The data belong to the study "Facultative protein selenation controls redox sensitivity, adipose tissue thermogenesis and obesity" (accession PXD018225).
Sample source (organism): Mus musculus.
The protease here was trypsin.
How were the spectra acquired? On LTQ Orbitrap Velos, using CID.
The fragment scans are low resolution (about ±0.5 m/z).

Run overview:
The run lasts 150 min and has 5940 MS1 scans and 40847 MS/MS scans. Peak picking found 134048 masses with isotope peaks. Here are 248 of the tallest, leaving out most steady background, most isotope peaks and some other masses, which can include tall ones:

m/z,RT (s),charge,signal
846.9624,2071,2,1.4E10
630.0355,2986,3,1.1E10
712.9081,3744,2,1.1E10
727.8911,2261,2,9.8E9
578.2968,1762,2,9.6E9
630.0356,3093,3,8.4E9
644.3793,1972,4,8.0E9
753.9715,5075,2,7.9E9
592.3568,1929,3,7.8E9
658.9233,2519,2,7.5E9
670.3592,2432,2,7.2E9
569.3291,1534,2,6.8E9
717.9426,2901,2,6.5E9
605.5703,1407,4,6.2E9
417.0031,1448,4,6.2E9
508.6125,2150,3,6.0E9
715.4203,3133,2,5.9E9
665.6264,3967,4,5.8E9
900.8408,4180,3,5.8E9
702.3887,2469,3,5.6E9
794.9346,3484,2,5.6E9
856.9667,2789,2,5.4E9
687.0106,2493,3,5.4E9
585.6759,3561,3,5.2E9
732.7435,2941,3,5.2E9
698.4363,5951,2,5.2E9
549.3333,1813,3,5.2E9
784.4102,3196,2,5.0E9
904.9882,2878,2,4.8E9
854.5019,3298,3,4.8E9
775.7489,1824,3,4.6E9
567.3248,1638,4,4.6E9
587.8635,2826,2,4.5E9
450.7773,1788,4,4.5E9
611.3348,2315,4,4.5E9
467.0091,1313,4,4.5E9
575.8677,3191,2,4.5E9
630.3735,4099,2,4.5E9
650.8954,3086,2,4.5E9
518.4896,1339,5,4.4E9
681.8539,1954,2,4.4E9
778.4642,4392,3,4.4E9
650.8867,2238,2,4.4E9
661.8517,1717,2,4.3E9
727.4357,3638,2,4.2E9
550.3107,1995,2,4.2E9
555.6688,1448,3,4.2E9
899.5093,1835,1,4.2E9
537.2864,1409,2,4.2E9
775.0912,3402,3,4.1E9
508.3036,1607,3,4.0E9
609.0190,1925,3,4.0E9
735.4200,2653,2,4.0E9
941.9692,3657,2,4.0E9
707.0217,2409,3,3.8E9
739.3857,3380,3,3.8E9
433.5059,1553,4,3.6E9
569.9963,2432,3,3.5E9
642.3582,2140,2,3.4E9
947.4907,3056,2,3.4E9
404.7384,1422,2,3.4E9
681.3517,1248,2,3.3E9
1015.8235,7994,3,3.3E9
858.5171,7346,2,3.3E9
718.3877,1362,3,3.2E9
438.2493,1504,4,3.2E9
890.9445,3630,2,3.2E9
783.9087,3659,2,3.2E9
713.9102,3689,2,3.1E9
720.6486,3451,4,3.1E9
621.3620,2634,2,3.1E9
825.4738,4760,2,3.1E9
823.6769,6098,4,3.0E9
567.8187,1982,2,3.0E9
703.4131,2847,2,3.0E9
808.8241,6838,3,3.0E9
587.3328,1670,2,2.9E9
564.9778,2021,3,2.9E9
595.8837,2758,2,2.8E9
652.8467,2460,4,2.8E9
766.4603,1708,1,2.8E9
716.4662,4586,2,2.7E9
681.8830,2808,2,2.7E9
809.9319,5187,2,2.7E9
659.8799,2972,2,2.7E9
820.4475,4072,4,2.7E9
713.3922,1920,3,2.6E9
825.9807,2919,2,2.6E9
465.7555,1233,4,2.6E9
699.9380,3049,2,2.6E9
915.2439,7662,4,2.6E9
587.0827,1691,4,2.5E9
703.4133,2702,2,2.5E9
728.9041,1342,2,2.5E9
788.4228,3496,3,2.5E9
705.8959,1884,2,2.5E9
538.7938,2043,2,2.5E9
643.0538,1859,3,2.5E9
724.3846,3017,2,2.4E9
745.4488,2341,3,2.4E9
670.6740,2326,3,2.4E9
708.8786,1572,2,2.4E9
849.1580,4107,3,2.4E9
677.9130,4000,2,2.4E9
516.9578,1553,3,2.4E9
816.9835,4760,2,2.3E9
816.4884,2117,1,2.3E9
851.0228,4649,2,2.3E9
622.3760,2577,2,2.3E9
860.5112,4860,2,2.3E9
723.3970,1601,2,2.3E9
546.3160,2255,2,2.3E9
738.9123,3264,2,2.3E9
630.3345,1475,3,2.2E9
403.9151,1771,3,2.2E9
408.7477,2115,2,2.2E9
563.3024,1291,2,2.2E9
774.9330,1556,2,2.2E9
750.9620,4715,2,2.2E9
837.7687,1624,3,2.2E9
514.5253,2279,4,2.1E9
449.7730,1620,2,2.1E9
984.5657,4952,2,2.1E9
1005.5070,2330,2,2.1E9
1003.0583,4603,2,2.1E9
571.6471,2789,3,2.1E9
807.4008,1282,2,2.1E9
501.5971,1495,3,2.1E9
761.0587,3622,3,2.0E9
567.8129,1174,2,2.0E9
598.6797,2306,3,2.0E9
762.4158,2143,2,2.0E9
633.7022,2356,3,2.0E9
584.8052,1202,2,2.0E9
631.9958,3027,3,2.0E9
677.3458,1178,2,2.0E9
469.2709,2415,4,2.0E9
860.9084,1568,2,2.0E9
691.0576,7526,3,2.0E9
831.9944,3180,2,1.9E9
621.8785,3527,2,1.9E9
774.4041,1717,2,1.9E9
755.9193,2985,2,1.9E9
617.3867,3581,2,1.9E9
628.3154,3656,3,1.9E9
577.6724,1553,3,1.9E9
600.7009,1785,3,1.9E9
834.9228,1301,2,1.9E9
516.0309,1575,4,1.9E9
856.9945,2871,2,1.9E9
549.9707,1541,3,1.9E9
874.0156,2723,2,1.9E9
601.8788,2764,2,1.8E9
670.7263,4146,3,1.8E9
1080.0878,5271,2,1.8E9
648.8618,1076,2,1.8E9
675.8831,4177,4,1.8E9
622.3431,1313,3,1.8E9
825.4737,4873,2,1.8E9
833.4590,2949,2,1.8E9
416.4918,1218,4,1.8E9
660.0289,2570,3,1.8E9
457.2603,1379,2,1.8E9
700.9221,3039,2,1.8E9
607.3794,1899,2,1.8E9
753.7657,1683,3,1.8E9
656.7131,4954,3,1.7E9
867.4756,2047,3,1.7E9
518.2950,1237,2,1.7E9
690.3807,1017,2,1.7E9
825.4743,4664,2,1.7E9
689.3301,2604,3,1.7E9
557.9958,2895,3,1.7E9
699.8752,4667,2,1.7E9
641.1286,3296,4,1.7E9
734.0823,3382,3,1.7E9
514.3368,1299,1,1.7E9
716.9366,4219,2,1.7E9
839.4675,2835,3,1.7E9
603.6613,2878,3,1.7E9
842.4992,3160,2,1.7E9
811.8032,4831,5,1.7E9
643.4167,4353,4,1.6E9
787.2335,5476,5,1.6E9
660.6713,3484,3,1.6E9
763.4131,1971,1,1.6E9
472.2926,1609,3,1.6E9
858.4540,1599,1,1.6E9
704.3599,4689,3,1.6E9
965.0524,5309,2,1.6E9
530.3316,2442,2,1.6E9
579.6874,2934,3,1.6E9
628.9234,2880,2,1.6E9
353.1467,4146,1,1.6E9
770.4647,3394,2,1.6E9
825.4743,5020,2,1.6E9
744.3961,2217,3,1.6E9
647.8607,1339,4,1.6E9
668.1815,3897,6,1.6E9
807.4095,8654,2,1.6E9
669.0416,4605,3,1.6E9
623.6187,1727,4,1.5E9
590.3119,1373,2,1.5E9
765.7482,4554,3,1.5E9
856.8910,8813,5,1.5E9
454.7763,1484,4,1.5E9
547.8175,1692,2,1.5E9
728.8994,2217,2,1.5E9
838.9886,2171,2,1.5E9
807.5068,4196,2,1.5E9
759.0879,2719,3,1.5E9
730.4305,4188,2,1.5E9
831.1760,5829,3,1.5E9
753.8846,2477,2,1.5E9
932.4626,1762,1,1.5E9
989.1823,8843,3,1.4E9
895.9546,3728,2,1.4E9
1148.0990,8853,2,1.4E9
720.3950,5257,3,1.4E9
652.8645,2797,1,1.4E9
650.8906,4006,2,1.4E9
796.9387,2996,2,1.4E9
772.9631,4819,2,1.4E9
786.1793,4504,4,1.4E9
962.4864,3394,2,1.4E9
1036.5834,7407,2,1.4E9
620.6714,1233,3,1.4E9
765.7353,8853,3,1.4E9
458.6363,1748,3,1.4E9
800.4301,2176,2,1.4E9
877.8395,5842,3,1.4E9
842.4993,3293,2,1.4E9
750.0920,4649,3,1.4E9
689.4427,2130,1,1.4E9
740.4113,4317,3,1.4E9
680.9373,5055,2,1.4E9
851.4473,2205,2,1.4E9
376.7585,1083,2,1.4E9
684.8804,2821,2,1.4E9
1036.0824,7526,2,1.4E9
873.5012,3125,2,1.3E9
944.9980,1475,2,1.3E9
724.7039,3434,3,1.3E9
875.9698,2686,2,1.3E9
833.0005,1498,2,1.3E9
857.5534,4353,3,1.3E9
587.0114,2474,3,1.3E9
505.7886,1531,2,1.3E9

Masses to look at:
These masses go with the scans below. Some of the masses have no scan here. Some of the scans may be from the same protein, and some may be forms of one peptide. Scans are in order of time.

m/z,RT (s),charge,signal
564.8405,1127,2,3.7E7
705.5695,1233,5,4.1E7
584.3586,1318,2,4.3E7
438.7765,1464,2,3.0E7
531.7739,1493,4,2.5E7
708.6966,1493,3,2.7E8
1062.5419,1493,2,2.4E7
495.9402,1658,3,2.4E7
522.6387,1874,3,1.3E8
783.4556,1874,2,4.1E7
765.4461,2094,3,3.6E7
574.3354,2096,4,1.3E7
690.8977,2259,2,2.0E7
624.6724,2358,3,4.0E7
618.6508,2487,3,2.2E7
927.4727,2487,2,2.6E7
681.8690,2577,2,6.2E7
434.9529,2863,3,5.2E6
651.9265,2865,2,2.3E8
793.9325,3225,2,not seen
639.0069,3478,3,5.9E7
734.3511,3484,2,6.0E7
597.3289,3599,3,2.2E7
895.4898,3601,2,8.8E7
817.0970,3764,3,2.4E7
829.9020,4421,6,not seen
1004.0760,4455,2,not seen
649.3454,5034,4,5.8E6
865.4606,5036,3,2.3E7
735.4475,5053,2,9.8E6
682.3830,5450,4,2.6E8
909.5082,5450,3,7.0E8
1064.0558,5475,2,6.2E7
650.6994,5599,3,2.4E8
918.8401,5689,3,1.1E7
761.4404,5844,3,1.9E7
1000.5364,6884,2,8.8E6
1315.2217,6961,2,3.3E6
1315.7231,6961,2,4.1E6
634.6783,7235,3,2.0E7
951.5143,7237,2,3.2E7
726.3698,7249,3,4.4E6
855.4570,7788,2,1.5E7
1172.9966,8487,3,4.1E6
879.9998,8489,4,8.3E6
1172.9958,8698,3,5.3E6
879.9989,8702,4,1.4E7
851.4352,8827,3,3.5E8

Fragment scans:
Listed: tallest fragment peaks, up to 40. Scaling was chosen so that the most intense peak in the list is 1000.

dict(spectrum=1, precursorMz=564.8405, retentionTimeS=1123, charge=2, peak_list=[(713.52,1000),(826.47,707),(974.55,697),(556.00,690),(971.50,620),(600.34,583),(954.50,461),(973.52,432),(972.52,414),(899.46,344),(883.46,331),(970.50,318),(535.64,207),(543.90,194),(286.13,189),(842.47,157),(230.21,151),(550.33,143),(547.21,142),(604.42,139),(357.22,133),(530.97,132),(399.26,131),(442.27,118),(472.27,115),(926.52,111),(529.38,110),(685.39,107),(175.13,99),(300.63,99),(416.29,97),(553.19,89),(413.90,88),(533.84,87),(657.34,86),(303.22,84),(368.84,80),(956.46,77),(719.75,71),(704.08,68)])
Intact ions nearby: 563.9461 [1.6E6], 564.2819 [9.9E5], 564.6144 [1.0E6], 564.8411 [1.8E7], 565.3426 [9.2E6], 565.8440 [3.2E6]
Top hit: [TMT6plex]-GGQQLLGAR
Probability: 0.99
Close rivals: n/a
Annotated peaks: 175.13 (y1) | 303.22 (y3) | 416.29 (y4) | 529.38 (y5) | 657.34 (y6) | 842.47 (y8) | 472.27 (b3) | 600.34 (b4) | 713.52 (b5) | 826.47 (b6) | 883.46 (b7) | 954.50 (b8) | 286.13 (y3-17) | 399.26 (y4-17) | 685.39 (a5) | 926.52 (a8) | 556.00 (p-18(2+))

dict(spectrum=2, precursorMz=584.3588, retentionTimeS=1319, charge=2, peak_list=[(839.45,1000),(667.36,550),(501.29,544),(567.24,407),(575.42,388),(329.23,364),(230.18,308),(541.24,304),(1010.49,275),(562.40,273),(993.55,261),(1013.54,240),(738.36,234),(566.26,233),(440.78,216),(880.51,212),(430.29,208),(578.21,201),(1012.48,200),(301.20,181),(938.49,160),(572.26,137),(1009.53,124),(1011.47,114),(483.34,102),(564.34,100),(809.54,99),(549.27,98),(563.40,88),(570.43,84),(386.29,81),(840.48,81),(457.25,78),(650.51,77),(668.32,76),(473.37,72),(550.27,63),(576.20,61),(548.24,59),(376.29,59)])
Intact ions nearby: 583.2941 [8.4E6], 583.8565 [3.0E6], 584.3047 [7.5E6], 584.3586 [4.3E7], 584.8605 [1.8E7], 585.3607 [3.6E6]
Top hit: [TMT6plex]-VTAPPNALR
Probability: 0.99
Close rivals: n/a
Annotated peaks: 667.36 (y6) | 738.36 (y7) | 839.45 (y8) | 329.23 (b1) | 430.29 (b2) | 501.29 (b3) | 809.54 (b6) | 880.51 (b7) | 993.55 (b8) | 483.34 (b3-18) | 301.20 (a1) | 575.42 (p-18(2+)) | 668.32 (y6 isotope) | 840.48 (y8 isotope)

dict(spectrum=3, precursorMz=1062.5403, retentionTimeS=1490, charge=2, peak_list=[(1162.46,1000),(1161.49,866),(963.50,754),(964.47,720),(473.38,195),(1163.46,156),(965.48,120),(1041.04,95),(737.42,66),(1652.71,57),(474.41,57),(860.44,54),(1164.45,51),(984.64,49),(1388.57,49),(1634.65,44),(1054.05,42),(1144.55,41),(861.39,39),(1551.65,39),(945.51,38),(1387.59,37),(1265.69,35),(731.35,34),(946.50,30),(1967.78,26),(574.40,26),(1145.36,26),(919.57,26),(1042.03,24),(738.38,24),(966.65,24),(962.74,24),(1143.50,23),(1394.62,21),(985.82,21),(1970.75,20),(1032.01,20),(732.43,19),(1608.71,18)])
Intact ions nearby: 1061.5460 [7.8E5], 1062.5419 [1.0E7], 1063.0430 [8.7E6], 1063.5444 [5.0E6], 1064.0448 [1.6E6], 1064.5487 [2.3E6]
Top hit: [TMT6plex]-SREEEWDPEYTPK[TMT6plex]
Probability: 0.99
Close rivals: n/a
Annotated peaks: 737.42 (y4) | 963.50 (y6) | 731.35 (b4) | 860.44 (b5) | 1161.49 (b7) | 1387.59 (b9) | 945.51 (y6-18) | 1143.50 (b7-18) | 1144.55 (b7-17) | 473.38 (y2 or b2) | 732.43 (b4 isotope) | 738.38 (y4 isotope) | 1145.36 (b7-17 isotope)

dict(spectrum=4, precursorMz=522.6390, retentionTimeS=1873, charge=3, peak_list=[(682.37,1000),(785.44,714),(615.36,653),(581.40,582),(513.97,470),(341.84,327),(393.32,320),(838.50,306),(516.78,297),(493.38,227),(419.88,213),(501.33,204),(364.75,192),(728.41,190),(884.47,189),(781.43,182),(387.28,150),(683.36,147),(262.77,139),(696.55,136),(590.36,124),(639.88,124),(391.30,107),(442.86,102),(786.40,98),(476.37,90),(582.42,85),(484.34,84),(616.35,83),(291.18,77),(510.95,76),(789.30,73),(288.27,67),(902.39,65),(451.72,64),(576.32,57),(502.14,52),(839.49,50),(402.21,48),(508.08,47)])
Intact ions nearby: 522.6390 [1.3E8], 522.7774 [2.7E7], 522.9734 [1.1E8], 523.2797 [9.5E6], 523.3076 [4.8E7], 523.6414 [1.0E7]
Top hit: [TMT6plex]-DGVNLGVTGHVLR
Probability: 0.99
Close rivals: n/a
Annotated peaks: 288.27 (y2) | 387.28 (y3) | 262.77 (y4(2+)) | 581.40 (y5) | 291.18 (y5(2+)) | 682.37 (y6) | 341.84 (y6(2+)) | 781.43 (y7) | 391.30 (y7(2+)) | 838.50 (y8) | 419.88 (y8(2+)) | 476.37 (y9(2+)) | 402.21 (b2) | 501.33 (b3) | 615.36 (b4) | 728.41 (b5) | 364.75 (b5(2+)) | 785.44 (b6) | 393.32 (b6(2+)) | 884.47 (b7) | 442.86 (b7(2+)) | 493.38 (b8(2+)) | 590.36 (b10(2+)) | 639.88 (b11(2+)) | 696.55 (b12(2+)) | 516.78 (p-18(3+)) | 502.14 (b3 isotope) | 582.42 (y5 isotope) | 616.35 (b4 isotope) | 683.36 (y6 isotope) | 786.40 (b6 isotope) | 839.49 (y8 isotope)

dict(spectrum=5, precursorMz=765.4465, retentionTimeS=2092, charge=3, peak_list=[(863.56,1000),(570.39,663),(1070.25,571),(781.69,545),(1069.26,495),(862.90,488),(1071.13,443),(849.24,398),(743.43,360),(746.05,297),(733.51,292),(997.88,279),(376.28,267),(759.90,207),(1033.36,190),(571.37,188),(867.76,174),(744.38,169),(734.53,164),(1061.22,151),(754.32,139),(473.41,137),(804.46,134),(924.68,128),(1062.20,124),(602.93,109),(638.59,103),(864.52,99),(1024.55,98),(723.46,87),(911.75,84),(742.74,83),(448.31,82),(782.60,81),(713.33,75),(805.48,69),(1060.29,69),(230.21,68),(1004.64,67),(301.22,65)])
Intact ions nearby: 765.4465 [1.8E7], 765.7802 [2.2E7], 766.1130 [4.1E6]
Top hit: [TMT6plex]-AFLNESQANK[TMT6plex]YPPK[TMT6plex]
Probability: 0.99
Close rivals: n/a
Annotated peaks: 376.28 (y1) | 473.41 (y2) | 570.39 (y3) | 733.51 (y4) | 638.59 (y7(2+)) | 746.05 (y9(2+)) | 867.76 (y11(2+)) | 997.88 (y13(2+)) | 301.22 (b1) | 448.31 (b2) | 804.46 (b5) | 781.69 (b10(2+)) | 862.90 (b11(2+)) | 911.75 (b12(2+)) | 602.93 (b9(2+) or y6(2+)) | 571.37 (y3 isotope) | 734.53 (y4 isotope) | 805.48 (b5 isotope)

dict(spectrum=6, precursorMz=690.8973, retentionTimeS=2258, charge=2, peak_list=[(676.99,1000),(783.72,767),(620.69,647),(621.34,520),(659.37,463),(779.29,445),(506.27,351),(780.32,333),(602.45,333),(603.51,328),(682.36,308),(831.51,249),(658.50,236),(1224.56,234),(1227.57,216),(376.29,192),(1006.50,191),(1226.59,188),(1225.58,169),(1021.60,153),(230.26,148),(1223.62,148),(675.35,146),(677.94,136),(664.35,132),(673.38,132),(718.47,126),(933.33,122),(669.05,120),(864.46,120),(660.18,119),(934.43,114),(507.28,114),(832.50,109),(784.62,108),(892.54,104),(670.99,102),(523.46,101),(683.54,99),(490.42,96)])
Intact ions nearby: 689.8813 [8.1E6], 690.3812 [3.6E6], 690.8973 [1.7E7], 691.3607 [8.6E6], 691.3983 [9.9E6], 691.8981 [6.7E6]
Top hit: [TMT6plex]-MSSEDLLK[TMT6plex]
Probability: 0.90
Close rivals: n/a
Annotated peaks: 376.29 (y1) | 602.45 (y3) | 933.33 (y6) | 664.35 (b4) | 779.29 (b5) | 892.54 (b6) | 864.46 (a6) | 682.36 (p-18(2+))

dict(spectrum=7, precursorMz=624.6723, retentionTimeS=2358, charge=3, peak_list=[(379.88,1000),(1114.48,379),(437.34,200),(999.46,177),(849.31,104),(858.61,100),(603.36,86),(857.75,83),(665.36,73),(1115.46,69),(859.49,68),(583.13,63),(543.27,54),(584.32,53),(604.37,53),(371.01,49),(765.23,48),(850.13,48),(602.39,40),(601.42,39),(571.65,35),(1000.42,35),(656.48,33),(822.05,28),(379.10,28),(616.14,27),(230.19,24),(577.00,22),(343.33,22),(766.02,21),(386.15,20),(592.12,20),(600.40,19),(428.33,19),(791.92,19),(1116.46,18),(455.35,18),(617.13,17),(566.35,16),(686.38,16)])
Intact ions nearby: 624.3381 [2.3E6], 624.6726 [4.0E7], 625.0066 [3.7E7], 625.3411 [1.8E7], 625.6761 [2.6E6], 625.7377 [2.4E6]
Top hit: [TMT6plex]-IAELC[Nethylmaleimide]DDPK[TMT6plex]ER
Probability: 0.99
Close rivals: n/a
Annotated peaks: 379.88 (y4(2+)) | 437.34 (y5(2+)) | 665.36 (y8(2+)) | 765.23 (y10(2+)) | 343.33 (b1) | 543.27 (b3) | 656.48 (b4) | 999.46 (b6) | 1114.48 (b7) | 849.31 (b10(2+)) | 1000.42 (b6 isotope) | 1115.46 (b7 isotope)

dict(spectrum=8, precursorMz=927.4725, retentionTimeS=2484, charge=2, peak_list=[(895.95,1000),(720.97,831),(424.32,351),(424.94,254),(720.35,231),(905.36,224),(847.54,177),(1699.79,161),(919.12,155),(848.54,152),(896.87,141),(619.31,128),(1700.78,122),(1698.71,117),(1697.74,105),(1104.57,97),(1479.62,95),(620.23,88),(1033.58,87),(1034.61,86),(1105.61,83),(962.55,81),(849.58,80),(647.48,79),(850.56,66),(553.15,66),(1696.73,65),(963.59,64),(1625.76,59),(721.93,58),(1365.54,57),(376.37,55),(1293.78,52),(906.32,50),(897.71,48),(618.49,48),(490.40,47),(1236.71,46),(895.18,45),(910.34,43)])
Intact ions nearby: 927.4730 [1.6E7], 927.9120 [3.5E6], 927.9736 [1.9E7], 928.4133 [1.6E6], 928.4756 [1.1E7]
Top hit: C[Nethylmaleimide]ADFGMAADK[TMT6plex]NK[TMT6plex]
Probability: 0.99
Close rivals: n/a
Annotated peaks: 376.37 (y1) | 490.40 (y2) | 847.54 (y3) | 962.55 (y4) | 1033.58 (y5) | 1104.57 (y6) | 553.15 (y6(2+)) | 618.49 (y7(2+)) | 720.35 (y9(2+)) | 1625.76 (y11) | 619.31 (b5) | 1105.61 (y6 isotope)

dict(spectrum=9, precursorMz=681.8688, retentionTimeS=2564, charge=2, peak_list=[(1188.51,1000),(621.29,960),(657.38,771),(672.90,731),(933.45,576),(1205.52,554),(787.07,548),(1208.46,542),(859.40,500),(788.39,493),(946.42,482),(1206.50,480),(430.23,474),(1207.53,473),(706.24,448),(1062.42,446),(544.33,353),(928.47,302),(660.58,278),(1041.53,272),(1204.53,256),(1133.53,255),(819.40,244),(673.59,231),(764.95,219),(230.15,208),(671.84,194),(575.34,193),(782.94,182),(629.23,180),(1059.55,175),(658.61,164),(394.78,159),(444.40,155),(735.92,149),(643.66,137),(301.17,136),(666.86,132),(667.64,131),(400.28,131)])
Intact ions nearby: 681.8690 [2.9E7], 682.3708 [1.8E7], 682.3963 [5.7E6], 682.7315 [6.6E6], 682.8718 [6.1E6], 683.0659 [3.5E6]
Top hit: [TMT6plex]-AENIMASLER
Probability: 0.99
Close rivals: n/a
Annotated peaks: 575.34 (y5) | 706.24 (y6) | 819.40 (y7) | 933.45 (y8) | 1062.42 (y9) | 301.17 (b1) | 430.23 (b2) | 544.33 (b3) | 657.38 (b4) | 788.39 (b5) | 859.40 (b6) | 946.42 (b7) | 1059.55 (b8) | 1188.51 (b9) | 400.28 (y3-17) | 928.47 (b7-18) | 1041.53 (b8-18) | 672.90 (p-18(2+)) | 673.59 (p-17(2+))

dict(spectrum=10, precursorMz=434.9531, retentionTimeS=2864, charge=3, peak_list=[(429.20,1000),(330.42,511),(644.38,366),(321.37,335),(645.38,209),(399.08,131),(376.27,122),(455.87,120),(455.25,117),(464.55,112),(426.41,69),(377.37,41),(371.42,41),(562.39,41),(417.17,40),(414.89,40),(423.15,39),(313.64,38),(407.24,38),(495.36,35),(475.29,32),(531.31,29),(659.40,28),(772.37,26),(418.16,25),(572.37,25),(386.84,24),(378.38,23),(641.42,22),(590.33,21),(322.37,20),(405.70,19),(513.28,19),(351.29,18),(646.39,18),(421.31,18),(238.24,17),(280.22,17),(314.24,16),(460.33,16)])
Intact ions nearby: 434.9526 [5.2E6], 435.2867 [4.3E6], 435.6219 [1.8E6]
Top hit: [TMT6plex]-SITLPSVK[TMT6plex]
Probability: 0.99
Close rivals: n/a
Annotated peaks: 376.27 (y1) | 475.29 (y2) | 562.39 (y3) | 659.40 (y4) | 330.42 (y4(2+)) | 772.37 (y5) | 386.84 (y5(2+)) | 531.31 (b3) | 644.38 (b4) | 371.42 (b5(2+)) | 414.89 (b6(2+)) | 464.55 (b7(2+)) | 641.42 (y4-18) | 321.37 (y4-18(2+)) | 313.64 (b4-18(2+)) | 455.25 (b7-18(2+)) | 429.20 (p-18(3+)) | 377.37 (y1 isotope)

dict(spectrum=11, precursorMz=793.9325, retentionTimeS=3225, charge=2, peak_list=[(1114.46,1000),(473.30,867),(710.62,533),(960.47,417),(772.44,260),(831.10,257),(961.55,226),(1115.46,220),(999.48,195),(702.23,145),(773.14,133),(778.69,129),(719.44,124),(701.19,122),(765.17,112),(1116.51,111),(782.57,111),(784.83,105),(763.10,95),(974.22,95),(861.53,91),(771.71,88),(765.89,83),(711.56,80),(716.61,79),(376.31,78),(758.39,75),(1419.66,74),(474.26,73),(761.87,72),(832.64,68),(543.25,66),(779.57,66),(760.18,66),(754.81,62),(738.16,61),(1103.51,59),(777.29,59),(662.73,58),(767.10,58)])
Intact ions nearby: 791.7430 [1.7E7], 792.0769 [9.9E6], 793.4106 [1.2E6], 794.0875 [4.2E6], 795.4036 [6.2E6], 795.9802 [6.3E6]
Against scan 7, the neutral mass is about 285.14 Da lighter. Shared peaks include that scan's b3, b6 and b7.
Top hit: [TMT6plex]-IAELC[Nethylmaleimide]DDPK[TMT6plex]
Probability: 0.95
Close rivals: n/a
Annotated peaks: 376.31 (y1) | 473.30 (y2) | 543.25 (b3) | 999.48 (b6) | 1114.46 (b7) | 784.83 (p-18(2+)) | 474.26 (y2 isotope) | 1115.46 (b7 isotope)

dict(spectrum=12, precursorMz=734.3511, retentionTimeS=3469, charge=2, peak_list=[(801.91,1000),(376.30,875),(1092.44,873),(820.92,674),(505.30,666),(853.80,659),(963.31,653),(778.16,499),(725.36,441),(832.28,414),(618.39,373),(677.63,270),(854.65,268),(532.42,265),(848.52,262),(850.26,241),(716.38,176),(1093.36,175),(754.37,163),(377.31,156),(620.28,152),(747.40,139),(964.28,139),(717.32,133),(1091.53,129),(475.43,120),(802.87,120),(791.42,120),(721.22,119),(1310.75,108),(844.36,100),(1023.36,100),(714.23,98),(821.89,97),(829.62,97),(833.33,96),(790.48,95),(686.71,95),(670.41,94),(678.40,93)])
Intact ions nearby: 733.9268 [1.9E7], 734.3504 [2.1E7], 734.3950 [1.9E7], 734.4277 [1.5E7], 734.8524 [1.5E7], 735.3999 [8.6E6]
Top hit: [Acetyl]-ADC[Nethylmaleimide]YTELEK[TMT6plex]
Probability: 0.99
Close rivals: n/a
Annotated peaks: 376.30 (y1) | 505.30 (y2) | 618.39 (y3) | 747.40 (y4) | 848.52 (y5) | 721.22 (b5) | 850.26 (b6) | 963.31 (b7) | 1092.44 (b8) | 832.28 (b6-18) | 620.28 (b4 or y7(2+)) | 725.36 (p-18(2+)) | 377.31 (y1 isotope) | 833.33 (b6-18 isotope) | 964.28 (b7 isotope) | 1093.36 (b8 isotope)

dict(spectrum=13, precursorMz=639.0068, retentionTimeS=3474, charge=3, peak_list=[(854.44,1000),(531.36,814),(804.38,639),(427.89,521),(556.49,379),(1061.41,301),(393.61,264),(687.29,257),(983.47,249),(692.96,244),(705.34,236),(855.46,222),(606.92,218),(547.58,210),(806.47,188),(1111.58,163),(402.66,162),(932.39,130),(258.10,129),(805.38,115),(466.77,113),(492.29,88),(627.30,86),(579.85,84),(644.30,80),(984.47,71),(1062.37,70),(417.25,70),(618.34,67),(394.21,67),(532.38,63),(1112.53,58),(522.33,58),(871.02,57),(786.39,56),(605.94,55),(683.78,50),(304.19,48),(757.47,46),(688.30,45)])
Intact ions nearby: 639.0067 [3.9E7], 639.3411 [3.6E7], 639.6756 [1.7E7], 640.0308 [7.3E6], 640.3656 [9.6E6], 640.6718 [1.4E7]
Top hit: [TMT6plex]-N[Deamidated]GDTSVQEPLLNLER
Probability: 0.60
Close rivals: n/a
Annotated peaks: 304.19 (y2) | 417.25 (y3) | 644.30 (y5) | 854.44 (y7) | 427.89 (y7(2+)) | 983.47 (y8) | 492.29 (y8(2+)) | 1111.58 (y9) | 556.49 (y9(2+)) | 605.94 (y10(2+)) | 618.34 (b4) | 705.34 (b5) | 804.38 (b6) | 402.66 (b6(2+)) | 932.39 (b7) | 466.77 (b7(2+)) | 1061.41 (b8) | 579.85 (b9(2+)) | 692.96 (b11(2+)) | 806.47 (b13(2+)) | 871.02 (b14(2+)) | 687.29 (b5-18) | 522.33 (b8-18(2+)) | 683.78 (b11-18(2+)) | 531.36 (b8(2+) or y4) | 627.30 (y5-17 or b10-18(2+)) | 805.38 (b6 isotope) | 855.46 (y7 isotope) | 984.47 (y8 isotope) | 1062.37 (b8 isotope) | 1112.53 (y9 isotope)

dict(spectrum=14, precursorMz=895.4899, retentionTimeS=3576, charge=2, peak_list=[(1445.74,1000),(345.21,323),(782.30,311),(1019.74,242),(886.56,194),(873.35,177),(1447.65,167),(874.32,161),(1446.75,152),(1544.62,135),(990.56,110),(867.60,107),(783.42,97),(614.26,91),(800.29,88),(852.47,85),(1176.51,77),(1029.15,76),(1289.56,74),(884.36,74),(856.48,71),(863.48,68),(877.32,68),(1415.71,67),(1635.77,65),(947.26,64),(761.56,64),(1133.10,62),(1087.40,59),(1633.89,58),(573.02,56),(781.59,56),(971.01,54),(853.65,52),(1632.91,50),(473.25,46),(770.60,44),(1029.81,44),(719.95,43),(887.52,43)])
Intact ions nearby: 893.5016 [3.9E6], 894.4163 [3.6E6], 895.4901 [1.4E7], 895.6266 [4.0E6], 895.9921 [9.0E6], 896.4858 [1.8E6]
Top hit: [TMT6plex]-N[Deamidated]GVLWTQGSLETVR
Probability: 0.85
Close rivals: n/a
Annotated peaks: 761.56 (y7) | 990.56 (y9) | 1176.51 (y10) | 1289.56 (y11) | 1445.74 (y13) | 345.21 (b1) | 614.26 (b4) | 800.29 (b5) | 1415.71 (b11) | 782.30 (b5-18) | 884.36 (b6-17) | 473.25 (a3) | 873.35 (a6) | 886.56 (p-18(2+)) | 1446.75 (y13 isotope)

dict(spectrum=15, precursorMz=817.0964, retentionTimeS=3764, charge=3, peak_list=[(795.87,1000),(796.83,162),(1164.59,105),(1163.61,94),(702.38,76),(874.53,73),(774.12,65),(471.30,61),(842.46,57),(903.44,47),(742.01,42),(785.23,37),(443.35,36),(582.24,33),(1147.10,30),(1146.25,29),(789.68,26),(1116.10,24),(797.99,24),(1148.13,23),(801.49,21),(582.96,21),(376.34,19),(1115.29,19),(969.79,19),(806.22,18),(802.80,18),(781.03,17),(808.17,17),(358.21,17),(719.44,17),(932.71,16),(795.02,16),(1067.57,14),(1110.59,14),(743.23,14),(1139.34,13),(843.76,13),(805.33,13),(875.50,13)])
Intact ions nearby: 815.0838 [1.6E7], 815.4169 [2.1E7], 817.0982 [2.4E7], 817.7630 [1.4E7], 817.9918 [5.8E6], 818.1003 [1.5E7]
Top hit: [TMT6plex]-WGTLTDC[Nethylmaleimide]VVM[Oxidation]RDPQTK[TMT6plex]
Probability: 0.35
Close rivals: n/a
Annotated peaks: 702.38 (y4) | 774.12 (y10(2+)) | 903.44 (b6) | 874.53 (b12(2+))

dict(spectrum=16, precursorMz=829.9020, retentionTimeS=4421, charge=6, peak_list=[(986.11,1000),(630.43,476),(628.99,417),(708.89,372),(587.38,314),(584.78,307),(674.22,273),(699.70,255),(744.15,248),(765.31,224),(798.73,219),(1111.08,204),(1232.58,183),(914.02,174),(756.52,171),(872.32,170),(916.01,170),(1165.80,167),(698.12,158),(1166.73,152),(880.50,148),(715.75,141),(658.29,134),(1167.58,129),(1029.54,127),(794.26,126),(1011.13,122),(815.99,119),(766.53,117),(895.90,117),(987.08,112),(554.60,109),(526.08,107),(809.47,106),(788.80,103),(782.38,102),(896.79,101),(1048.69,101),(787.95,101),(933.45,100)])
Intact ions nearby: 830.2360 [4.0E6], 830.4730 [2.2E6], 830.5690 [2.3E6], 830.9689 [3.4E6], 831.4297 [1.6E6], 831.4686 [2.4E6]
Top hit: not identified

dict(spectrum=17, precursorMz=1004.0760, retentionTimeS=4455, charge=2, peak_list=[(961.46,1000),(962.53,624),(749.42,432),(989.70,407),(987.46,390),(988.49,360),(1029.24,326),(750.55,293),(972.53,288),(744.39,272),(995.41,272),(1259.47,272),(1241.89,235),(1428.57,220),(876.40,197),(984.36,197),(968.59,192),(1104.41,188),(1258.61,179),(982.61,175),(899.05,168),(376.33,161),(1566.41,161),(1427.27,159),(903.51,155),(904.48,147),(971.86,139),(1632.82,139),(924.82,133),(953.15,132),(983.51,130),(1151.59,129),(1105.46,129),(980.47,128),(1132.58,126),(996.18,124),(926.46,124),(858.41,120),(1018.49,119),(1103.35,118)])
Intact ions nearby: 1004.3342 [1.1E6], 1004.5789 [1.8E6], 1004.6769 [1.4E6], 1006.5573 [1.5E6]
Top hit: [TMT6plex]-VLMGNIGSGAEPYIK[TMT6plex]
Probability: 0.60
Close rivals: n/a
Annotated peaks: 376.33 (y1) | 749.42 (y4) | 744.39 (b5) | 1258.61 (b11) | 1132.58 (y9-18) | 984.36 (b8-17)

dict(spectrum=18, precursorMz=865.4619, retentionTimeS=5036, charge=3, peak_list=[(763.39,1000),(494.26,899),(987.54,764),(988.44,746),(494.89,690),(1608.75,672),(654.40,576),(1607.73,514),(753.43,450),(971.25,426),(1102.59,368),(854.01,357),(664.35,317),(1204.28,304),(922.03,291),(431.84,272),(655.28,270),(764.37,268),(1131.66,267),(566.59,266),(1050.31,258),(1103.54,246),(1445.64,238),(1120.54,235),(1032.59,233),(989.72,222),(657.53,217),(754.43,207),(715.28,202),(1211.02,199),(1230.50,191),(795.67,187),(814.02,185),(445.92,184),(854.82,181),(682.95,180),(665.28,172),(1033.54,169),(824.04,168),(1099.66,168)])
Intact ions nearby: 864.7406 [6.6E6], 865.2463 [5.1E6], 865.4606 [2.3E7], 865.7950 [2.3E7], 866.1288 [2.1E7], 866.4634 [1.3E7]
Top hit: [TMT6plex]-VSTFVVSTVNTQDPHVNAFFR
Probability: 0.99
Close rivals: n/a
Annotated peaks: 654.40 (y5) | 753.43 (y6) | 445.92 (y7(2+)) | 987.54 (y8) | 494.26 (y8(2+)) | 1102.59 (y9) | 1230.50 (y10) | 1445.64 (y12) | 664.35 (b4) | 763.39 (b5) | 431.84 (b6(2+)) | 682.95 (b11(2+)) | 1607.73 (b13) | 971.25 (b16(2+)) | 1211.02 (b20(2+)) | 657.53 (y11-18(2+)) | 1032.59 (b8-18) | 1131.66 (b9-18) | 795.67 (b13-18(2+)) | 655.28 (y5 isotope) | 665.28 (b4 isotope) | 754.43 (y6 isotope) | 764.37 (b5 isotope) | 1033.54 (b8-18 isotope) | 1103.54 (y9 isotope)

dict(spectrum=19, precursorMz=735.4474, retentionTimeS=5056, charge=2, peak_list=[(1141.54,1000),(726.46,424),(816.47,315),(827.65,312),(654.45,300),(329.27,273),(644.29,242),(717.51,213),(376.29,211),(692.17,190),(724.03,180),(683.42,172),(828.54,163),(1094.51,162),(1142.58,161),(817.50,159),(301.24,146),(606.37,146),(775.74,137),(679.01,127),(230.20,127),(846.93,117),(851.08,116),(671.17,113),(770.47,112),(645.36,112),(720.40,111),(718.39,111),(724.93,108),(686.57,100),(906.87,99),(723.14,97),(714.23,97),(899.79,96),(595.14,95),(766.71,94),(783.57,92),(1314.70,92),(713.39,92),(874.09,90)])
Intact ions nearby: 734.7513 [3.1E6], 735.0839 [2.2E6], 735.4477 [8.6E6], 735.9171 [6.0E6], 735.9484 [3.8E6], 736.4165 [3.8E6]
Top hit: [TMT6plex]-VPLDVC[Nethylmaleimide]LK[TMT6plex]
Probability: 0.90
Close rivals: n/a
Annotated peaks: 376.29 (y1) | 717.51 (y3) | 816.47 (y4) | 1141.54 (y7) | 329.27 (b1) | 654.45 (b4) | 1094.51 (b7) | 301.24 (a1) | 726.46 (p-18(2+)) | 718.39 (y3 isotope) | 817.50 (y4 isotope) | 1142.58 (y7 isotope)

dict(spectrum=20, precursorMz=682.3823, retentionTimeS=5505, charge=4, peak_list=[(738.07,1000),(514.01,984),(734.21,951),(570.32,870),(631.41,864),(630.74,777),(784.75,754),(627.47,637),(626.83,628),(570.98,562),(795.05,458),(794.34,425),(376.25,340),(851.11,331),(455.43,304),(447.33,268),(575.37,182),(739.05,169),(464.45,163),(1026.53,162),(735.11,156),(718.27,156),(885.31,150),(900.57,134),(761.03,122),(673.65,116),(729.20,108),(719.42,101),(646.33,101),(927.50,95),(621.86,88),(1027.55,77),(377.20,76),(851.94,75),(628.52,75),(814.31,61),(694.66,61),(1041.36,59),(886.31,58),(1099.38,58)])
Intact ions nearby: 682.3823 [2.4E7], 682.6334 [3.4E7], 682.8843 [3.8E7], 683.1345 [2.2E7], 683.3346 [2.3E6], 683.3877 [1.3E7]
Top hit: [TMT6plex]-LVGQGATAVLLDVPDSEGEAQAK[TMT6plex]
Probability: 0.90
Close rivals: n/a
Annotated peaks: 376.25 (y1) | 447.33 (y2) | 575.37 (y3) | 646.33 (y4) | 738.07 (y12(2+)) | 794.34 (y13(2+)) | 851.11 (y14(2+)) | 900.57 (y15(2+)) | 927.50 (b8) | 464.45 (b8(2+)) | 1026.53 (b9) | 626.83 (b11(2+)) | 734.21 (b13(2+)) | 814.31 (y6-18) | 377.20 (y1 isotope) | 1027.55 (b9 isotope)

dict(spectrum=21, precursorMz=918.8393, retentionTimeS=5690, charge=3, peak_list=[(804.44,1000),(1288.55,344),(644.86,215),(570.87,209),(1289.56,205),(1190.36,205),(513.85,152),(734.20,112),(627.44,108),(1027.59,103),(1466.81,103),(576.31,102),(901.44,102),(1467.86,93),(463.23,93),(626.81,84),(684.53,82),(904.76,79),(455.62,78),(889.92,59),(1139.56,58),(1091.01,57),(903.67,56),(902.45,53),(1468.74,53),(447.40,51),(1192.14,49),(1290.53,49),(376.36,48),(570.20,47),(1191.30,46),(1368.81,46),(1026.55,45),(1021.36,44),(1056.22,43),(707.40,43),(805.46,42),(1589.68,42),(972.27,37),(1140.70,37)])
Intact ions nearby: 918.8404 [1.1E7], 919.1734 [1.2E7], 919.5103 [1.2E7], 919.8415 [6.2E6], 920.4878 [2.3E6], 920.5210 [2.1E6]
Top hit: [TMT6plex]-LVGQGATAVLLDVPDS[Formyl]EGEAQAK[TMT6plex]
Probability: 0.35
Close rivals: n/a
Annotated peaks: 376.36 (y1) | 447.40 (y2) | 1288.55 (y10) | 644.86 (y10(2+)) | 627.44 (b4) | 1026.55 (b9) | 513.85 (b9(2+)) | 1139.56 (b10) | 626.81 (b11(2+)) | 1466.81 (b13) | 734.20 (b13(2+)) | 1190.36 (b22(2+)) | 684.53 (b12(2+) or b5) | 1140.70 (b10 isotope) | 1289.56 (y10 isotope) | 1467.86 (b13 isotope)

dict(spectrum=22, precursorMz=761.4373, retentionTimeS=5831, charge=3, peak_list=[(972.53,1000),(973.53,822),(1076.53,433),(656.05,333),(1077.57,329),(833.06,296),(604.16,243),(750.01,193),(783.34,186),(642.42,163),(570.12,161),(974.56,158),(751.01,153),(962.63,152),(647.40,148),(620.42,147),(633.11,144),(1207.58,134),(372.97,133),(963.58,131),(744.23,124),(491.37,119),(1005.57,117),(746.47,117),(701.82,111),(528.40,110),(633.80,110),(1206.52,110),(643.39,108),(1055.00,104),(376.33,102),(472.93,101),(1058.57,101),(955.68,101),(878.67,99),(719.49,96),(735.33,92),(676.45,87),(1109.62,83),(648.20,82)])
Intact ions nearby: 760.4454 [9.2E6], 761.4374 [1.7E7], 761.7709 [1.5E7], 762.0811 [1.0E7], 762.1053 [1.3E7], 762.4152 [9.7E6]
Top hit: [TMT6plex]-QGIFSVTNPHPEIFLVVR
Probability: 0.99
Close rivals: n/a
Annotated peaks: 633.11 (y5) | 746.47 (y6) | 972.53 (y8) | 1109.62 (y9) | 1206.52 (y10) | 604.16 (y10(2+)) | 642.42 (y17(3+)) | 528.40 (b3) | 962.63 (b7) | 1076.53 (b8) | 656.05 (b10(2+)) | 955.68 (b15(2+)) | 1055.00 (b17(2+)) | 1058.57 (b8-18) | 1077.57 (b8 isotope)

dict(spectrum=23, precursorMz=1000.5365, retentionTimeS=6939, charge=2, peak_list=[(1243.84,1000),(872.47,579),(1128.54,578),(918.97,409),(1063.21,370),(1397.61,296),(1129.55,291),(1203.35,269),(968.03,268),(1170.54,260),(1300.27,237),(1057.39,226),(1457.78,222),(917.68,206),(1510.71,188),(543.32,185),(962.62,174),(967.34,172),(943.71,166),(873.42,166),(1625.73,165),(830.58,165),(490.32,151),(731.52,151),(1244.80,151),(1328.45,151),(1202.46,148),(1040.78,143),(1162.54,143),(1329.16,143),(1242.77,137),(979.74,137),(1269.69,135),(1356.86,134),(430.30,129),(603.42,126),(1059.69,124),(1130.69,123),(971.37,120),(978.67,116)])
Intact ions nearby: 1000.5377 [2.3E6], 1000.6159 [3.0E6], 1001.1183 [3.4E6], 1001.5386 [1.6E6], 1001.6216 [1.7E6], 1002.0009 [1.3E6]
Top hit: [TMT6plex]-LFIGGLSFETTDDSLR
Probability: 0.90
Close rivals: n/a
Annotated peaks: 1170.54 (y10) | 1397.61 (y13) | 603.42 (b3) | 830.58 (b6) | 917.68 (b7) | 1625.73 (b13) | 490.32 (b2 or y4) | 1510.71 (y14 or b12)

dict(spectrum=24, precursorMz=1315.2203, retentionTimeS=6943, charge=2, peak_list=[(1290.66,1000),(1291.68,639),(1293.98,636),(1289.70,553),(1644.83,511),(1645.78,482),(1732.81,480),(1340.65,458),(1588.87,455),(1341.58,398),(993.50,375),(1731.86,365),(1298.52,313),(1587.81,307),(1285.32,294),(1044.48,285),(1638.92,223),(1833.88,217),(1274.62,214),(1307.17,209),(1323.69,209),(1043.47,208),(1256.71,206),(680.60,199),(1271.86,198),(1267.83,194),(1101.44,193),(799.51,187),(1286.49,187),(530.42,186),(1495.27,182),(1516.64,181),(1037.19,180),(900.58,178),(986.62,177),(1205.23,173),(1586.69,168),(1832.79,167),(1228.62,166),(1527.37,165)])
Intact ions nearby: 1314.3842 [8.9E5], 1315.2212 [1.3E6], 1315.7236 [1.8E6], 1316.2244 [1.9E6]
Top hit: [TMT6plex]-TQAGPNTSGPSLPTVLTVFYPPR
Probability: 0.60
Close rivals: n/a
Annotated peaks: 1289.70 (y11) | 1586.69 (y14) | 530.42 (b3) | 986.62 (b8) | 1043.47 (b9) | 1340.65 (b12) | 1323.69 (b12-17) | 1732.81 (b16-18) | 1833.88 (b17-18) | 1307.17 (p-17(2+)) | 1341.58 (b12 isotope)

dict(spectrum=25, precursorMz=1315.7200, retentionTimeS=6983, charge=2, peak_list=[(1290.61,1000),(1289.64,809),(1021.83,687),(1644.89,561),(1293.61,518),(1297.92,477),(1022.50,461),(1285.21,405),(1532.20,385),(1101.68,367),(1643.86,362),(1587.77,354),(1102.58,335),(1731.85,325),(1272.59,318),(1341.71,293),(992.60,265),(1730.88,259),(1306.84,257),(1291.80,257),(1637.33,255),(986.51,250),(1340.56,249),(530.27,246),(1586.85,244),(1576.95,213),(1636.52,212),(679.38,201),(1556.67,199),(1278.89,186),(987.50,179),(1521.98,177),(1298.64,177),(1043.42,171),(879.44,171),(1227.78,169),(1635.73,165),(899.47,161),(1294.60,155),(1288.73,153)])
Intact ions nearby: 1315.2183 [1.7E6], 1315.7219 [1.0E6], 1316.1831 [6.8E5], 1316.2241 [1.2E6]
Top hit: [TMT6plex]-TQAGPNTSGPSLPTVLTVFYPPR at M+1
Probability: 0.90
Close rivals: n/a
Annotated peaks: 679.38 (y5) | 879.44 (y7) | 992.60 (y8) | 1289.64 (y11) | 1586.85 (y14) | 1643.86 (y15) | 1730.88 (y16) | 1021.83 (y19(2+)) | 530.27 (b3) | 899.47 (b7) | 986.51 (b8) | 1043.42 (b9) | 1340.56 (b12) | 987.50 (b8 isotope) | 1731.85 (y16 isotope)

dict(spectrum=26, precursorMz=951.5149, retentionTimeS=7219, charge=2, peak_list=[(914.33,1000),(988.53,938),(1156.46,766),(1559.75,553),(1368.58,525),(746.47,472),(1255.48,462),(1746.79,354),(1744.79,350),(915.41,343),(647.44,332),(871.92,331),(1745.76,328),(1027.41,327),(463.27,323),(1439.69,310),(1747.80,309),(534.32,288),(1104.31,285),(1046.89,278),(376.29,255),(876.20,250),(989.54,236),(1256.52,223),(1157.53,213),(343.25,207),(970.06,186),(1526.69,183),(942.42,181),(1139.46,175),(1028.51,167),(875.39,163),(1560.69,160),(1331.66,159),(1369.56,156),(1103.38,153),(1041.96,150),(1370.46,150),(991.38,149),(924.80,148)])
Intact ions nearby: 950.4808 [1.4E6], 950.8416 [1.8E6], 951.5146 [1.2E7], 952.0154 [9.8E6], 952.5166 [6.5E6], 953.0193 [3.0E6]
Top hit: [TMT6plex]-IC[Nethylmaleimide]C[Nethylmaleimide]DLEVLASK[TMT6plex]
Probability: 0.99
Close rivals: n/a
Annotated peaks: 376.29 (y1) | 463.27 (y2) | 534.32 (y3) | 647.44 (y4) | 746.47 (y5) | 875.39 (y6) | 988.53 (y7) | 1331.66 (y9) | 1559.75 (y10) | 343.25 (b1) | 914.33 (b4) | 1027.41 (b5) | 1156.46 (b6) | 1255.48 (b7) | 1368.58 (b8) | 1439.69 (b9) | 1526.69 (b10) | 1139.46 (b6-17) | 942.42 (p-18(2+)) | 915.41 (b4 isotope) | 989.54 (y7 isotope) | 1028.51 (b5 isotope) | 1157.53 (b6 isotope) | 1256.52 (b7 isotope) | 1369.56 (b8 isotope) | 1560.69 (y10 isotope)

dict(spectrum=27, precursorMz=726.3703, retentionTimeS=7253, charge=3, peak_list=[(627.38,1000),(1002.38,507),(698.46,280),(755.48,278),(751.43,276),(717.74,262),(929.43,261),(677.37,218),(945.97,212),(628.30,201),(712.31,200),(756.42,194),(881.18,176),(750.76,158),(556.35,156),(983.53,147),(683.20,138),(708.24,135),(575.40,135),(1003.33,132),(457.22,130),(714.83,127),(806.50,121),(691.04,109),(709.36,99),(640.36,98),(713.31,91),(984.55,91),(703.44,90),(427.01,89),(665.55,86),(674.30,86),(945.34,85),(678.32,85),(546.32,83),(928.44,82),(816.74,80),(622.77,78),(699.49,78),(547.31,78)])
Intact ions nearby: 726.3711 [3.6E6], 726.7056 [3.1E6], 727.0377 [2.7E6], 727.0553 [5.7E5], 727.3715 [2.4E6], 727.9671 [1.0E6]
Top hit: [TMT6plex]-LLALDPMMEQEMEEIR
Probability: 0.90
Close rivals: n/a
Annotated peaks: 546.32 (y4) | 677.37 (y5) | 806.50 (y6) | 640.36 (b4) | 755.48 (b5) | 983.53 (b7) | 622.77 (b9(2+)) | 881.18 (b13(2+)) | 1002.38 (b15(2+)) | 678.32 (y5 isotope) | 984.55 (b7 isotope)

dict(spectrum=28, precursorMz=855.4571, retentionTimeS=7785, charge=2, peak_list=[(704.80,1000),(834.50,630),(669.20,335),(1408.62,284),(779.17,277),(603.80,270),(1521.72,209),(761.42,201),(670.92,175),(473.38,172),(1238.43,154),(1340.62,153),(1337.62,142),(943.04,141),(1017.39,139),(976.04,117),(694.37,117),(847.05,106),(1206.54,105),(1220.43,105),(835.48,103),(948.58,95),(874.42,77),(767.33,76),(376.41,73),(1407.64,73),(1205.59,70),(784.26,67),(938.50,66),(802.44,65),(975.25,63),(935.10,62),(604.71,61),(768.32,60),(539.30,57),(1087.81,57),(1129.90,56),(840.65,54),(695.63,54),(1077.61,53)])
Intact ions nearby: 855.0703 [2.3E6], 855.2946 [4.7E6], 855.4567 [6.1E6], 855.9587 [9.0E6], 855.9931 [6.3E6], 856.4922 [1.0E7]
Top hit: no reliable match

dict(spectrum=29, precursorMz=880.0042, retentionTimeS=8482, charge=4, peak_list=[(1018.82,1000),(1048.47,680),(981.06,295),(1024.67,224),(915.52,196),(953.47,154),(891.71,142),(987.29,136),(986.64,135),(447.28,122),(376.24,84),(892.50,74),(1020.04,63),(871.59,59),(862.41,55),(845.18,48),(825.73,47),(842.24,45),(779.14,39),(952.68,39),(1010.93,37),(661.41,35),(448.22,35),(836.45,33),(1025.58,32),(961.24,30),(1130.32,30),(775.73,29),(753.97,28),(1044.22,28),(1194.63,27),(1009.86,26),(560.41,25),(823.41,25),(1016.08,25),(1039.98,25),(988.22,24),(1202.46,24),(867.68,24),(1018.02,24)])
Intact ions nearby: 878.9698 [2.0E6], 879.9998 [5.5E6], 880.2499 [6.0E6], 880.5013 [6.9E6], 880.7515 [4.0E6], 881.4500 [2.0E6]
Top hit: [TMT6plex]-LGESC[Nethylmaleimide]IFAPANVTSEK[TMT6plex]EIQAALTLAK[TMT6plex]
Probability: 0.90
Close rivals: n/a
Annotated peaks: 376.24 (y1) | 447.28 (y2) | 560.41 (y3) | 661.41 (y4) | 981.06 (y14(2+)) | 448.22 (y2 isotope)

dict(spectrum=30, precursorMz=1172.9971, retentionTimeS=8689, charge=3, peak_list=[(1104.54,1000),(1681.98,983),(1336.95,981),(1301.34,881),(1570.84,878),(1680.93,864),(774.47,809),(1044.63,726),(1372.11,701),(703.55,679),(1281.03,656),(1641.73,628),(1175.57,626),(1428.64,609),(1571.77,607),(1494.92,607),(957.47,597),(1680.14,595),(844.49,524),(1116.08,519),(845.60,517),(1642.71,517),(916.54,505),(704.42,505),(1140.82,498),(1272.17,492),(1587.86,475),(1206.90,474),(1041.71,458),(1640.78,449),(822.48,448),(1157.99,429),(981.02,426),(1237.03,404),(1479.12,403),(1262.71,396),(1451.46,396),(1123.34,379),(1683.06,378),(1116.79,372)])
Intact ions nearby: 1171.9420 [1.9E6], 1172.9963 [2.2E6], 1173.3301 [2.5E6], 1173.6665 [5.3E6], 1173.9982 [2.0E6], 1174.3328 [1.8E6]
Top hit: [TMT6plex]-LGESC[Nethylmaleimide]IFAPANVTSEK[TMT6plex]EIQAALTLAK[TMT6plex]
Probability: 0.99
Close rivals: n/a
Annotated peaks: 774.47 (y5) | 916.54 (y7) | 1044.63 (y8) | 981.02 (y14(2+)) | 1123.34 (y17(2+)) | 1281.03 (y20(2+)) | 1451.46 (y22(2+)) | 1494.92 (y23(2+)) | 1587.86 (y25(2+)) | 844.49 (b5) | 957.47 (b6) | 1104.54 (b7) | 1175.57 (b8) | 1116.08 (b16(2+)) | 1237.03 (b18(2+)) | 1301.34 (b19(2+)) | 1336.95 (b20(2+)) | 1372.11 (b21(2+)) | 1428.64 (b22(2+)) | 1479.12 (b23(2+))

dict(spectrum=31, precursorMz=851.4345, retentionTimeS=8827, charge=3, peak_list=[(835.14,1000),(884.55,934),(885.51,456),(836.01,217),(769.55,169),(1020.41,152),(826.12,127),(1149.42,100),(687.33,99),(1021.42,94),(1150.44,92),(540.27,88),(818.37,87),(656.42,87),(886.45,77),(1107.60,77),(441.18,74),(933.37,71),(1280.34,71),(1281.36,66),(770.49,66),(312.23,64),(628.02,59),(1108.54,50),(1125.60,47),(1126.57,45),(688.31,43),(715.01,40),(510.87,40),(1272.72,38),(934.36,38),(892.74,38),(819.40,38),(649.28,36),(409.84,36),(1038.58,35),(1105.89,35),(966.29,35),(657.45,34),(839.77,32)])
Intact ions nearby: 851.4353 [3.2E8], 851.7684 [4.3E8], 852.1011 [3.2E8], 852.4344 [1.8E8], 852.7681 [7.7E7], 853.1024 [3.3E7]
Top hit: [TMT6plex]-ISLLLDPGSFMESDMFVEHR
Probability: 0.99
Close rivals: n/a
Annotated peaks: 312.23 (y2) | 441.18 (y3) | 540.27 (y4) | 687.33 (y5) | 818.37 (y6) | 409.84 (y6(2+)) | 933.37 (y7) | 1020.41 (y8) | 1149.42 (y9) | 835.14 (y14(2+)) | 656.42 (b4) | 769.55 (b5) | 884.55 (b6) | 1038.58 (b8) | 1125.60 (b9) | 1272.72 (b10) | 1107.60 (b9-18) | 628.02 (b10-18(2+)) | 657.45 (b4 isotope) | 688.31 (y5 isotope) | 770.49 (b5 isotope) | 819.40 (y6 isotope) | 885.51 (b6 isotope) | 934.36 (y7 isotope) | 1021.42 (y8 isotope) | 1108.54 (b9-18 isotope) | 1150.44 (y9 isotope)

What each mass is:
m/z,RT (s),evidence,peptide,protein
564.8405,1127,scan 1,[TMT6plex]-GGQQLLGAR,Siglec1
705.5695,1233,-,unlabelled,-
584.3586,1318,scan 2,[TMT6plex]-VTAPPNALR,Siglec1
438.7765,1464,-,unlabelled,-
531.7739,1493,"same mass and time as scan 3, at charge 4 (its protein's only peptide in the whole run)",[TMT6plex]-SREEEWDPEYTPK[TMT6plex],Thrap3 (rests on one peptide)
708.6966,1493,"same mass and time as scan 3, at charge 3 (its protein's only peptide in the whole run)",[TMT6plex]-SREEEWDPEYTPK[TMT6plex],Thrap3 (rests on one peptide)
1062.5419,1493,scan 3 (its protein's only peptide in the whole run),[TMT6plex]-SREEEWDPEYTPK[TMT6plex],Thrap3 (rests on one peptide)
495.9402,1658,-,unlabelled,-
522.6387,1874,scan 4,[TMT6plex]-DGVNLGVTGHVLR,Siglec1
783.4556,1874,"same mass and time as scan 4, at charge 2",[TMT6plex]-DGVNLGVTGHVLR,Siglec1
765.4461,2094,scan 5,[TMT6plex]-AFLNESQANK[TMT6plex]YPPK[TMT6plex],Dock11
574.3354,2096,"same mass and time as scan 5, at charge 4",[TMT6plex]-AFLNESQANK[TMT6plex]YPPK[TMT6plex],Dock11
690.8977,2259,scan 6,[TMT6plex]-MSSEDLLK[TMT6plex],Dock10
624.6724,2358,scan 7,[TMT6plex]-IAELC[Nethylmaleimide]DDPK[TMT6plex]ER,Vcl
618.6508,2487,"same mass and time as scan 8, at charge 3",C[Nethylmaleimide]ADFGMAADK[TMT6plex]NK[TMT6plex],Pccb
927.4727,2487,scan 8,C[Nethylmaleimide]ADFGMAADK[TMT6plex]NK[TMT6plex],Pccb
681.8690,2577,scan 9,[TMT6plex]-AENIMASLER,Dock11
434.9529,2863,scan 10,[TMT6plex]-SITLPSVK[TMT6plex],Siglec1
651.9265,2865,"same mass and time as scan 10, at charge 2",[TMT6plex]-SITLPSVK[TMT6plex],Siglec1
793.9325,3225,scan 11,[TMT6plex]-IAELC[Nethylmaleimide]DDPK[TMT6plex],Vcl
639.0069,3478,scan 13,[TMT6plex]-N[Deamidated]GDTSVQEPLLNLER (uncertain),"Mrps34, if the peptide is right"
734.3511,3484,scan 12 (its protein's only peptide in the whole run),[Acetyl]-ADC[Nethylmaleimide]YTELEK[TMT6plex],S100a16 (rests on one peptide)
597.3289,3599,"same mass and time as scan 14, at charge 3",[TMT6plex]-N[Deamidated]GVLWTQGSLETVR,Siglec1
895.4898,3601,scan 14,[TMT6plex]-N[Deamidated]GVLWTQGSLETVR,Siglec1
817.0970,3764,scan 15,[TMT6plex]-WGTLTDC[Nethylmaleimide]VVM[Oxidation]RDPQTK[TMT6plex] (only a guess),"Hnrnpa3, if the peptide is right"
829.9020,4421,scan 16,unlabelled,-
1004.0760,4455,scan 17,[TMT6plex]-VLMGNIGSGAEPYIK[TMT6plex] (uncertain),"Dock10, if the peptide is right"
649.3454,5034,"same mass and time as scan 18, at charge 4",[TMT6plex]-VSTFVVSTVNTQDPHVNAFFR,Dock10
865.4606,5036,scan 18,[TMT6plex]-VSTFVVSTVNTQDPHVNAFFR,Dock10
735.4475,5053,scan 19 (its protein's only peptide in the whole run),[TMT6plex]-VPLDVC[Nethylmaleimide]LK[TMT6plex],Taf6 (rests on one peptide)
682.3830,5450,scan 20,[TMT6plex]-LVGQGATAVLLDVPDSEGEAQAK[TMT6plex],Hsd17b10
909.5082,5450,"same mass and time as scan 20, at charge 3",[TMT6plex]-LVGQGATAVLLDVPDSEGEAQAK[TMT6plex],Hsd17b10
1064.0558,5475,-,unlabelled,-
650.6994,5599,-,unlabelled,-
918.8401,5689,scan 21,[TMT6plex]-LVGQGATAVLLDVPDS[Formyl]EGEAQAK[TMT6plex] (only a guess),"Hsd17b10, if the peptide is right"
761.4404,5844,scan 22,[TMT6plex]-QGIFSVTNPHPEIFLVVR,Dock11
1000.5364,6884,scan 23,[TMT6plex]-LFIGGLSFETTDDSLR,Hnrnpa3
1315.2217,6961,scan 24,[TMT6plex]-TQAGPNTSGPSLPTVLTVFYPPR (uncertain),"Siglec1, if the peptide is right"
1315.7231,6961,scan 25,[TMT6plex]-TQAGPNTSGPSLPTVLTVFYPPR at M+1,Siglec1
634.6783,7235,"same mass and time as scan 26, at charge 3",[TMT6plex]-IC[Nethylmaleimide]C[Nethylmaleimide]DLEVLASK[TMT6plex],Pccb
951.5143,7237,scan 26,[TMT6plex]-IC[Nethylmaleimide]C[Nethylmaleimide]DLEVLASK[TMT6plex],Pccb
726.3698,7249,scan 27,[TMT6plex]-LLALDPMMEQEMEEIR,Stk4
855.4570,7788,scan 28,unlabelled,-
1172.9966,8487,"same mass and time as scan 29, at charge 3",[TMT6plex]-LGESC[Nethylmaleimide]IFAPANVTSEK[TMT6plex]EIQAALTLAK[TMT6plex],Hsd17b10
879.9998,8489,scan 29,[TMT6plex]-LGESC[Nethylmaleimide]IFAPANVTSEK[TMT6plex]EIQAALTLAK[TMT6plex],Hsd17b10
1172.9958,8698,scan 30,[TMT6plex]-LGESC[Nethylmaleimide]IFAPANVTSEK[TMT6plex]EIQAALTLAK[TMT6plex],Hsd17b10
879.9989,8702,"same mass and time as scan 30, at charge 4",[TMT6plex]-LGESC[Nethylmaleimide]IFAPANVTSEK[TMT6plex]EIQAALTLAK[TMT6plex],Hsd17b10
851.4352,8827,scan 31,[TMT6plex]-ISLLLDPGSFMESDMFVEHR,Pccb

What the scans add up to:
- Scans 1, 2, 4, 10, 14 and 25: 6 peptides of Sialoadhesin (Siglec1, Q62230). These scans cover residues 280-292, 578-600, 743-756, 1120-1136 and 1587-1595 of its 1695 residues. Scan 24 may belong here too.
- Scans 5, 9 and 22: 3 peptides of Dedicator of cytokinesis protein 11 (Dock11, A2AF47). These scans cover residues 300-309, 463-480 and 1965-1978 of its 2073 residues.
- Scans 6 and 18: 2 peptides of Dedicator of cytokinesis protein 10 (Dock10, Q8BZN6). These scans cover residues 589-596 and 845-865 of its 2187 residues. Scan 17 may belong here too.
- Scans 7 and 11: 2 peptides of Vinculin (Vcl, Q64727). These scans cover residues 418-428 of its 1066 residues.
- Scans 8, 26 and 31: 3 peptides of Propionyl-CoA carboxylase beta chain, mitochondrial (Pccb, Q99MN9). These scans cover residues 72-103 and 517-527 of its 541 residues.
- Scans 20, 29 and 30: 2 peptides of 3-hydroxyacyl-CoA dehydrogenase type-2 (Hsd17b10, A2AFQ2). These scans cover residues 30-52 and 54-79 of its 271 residues. Scan 21 may belong here too.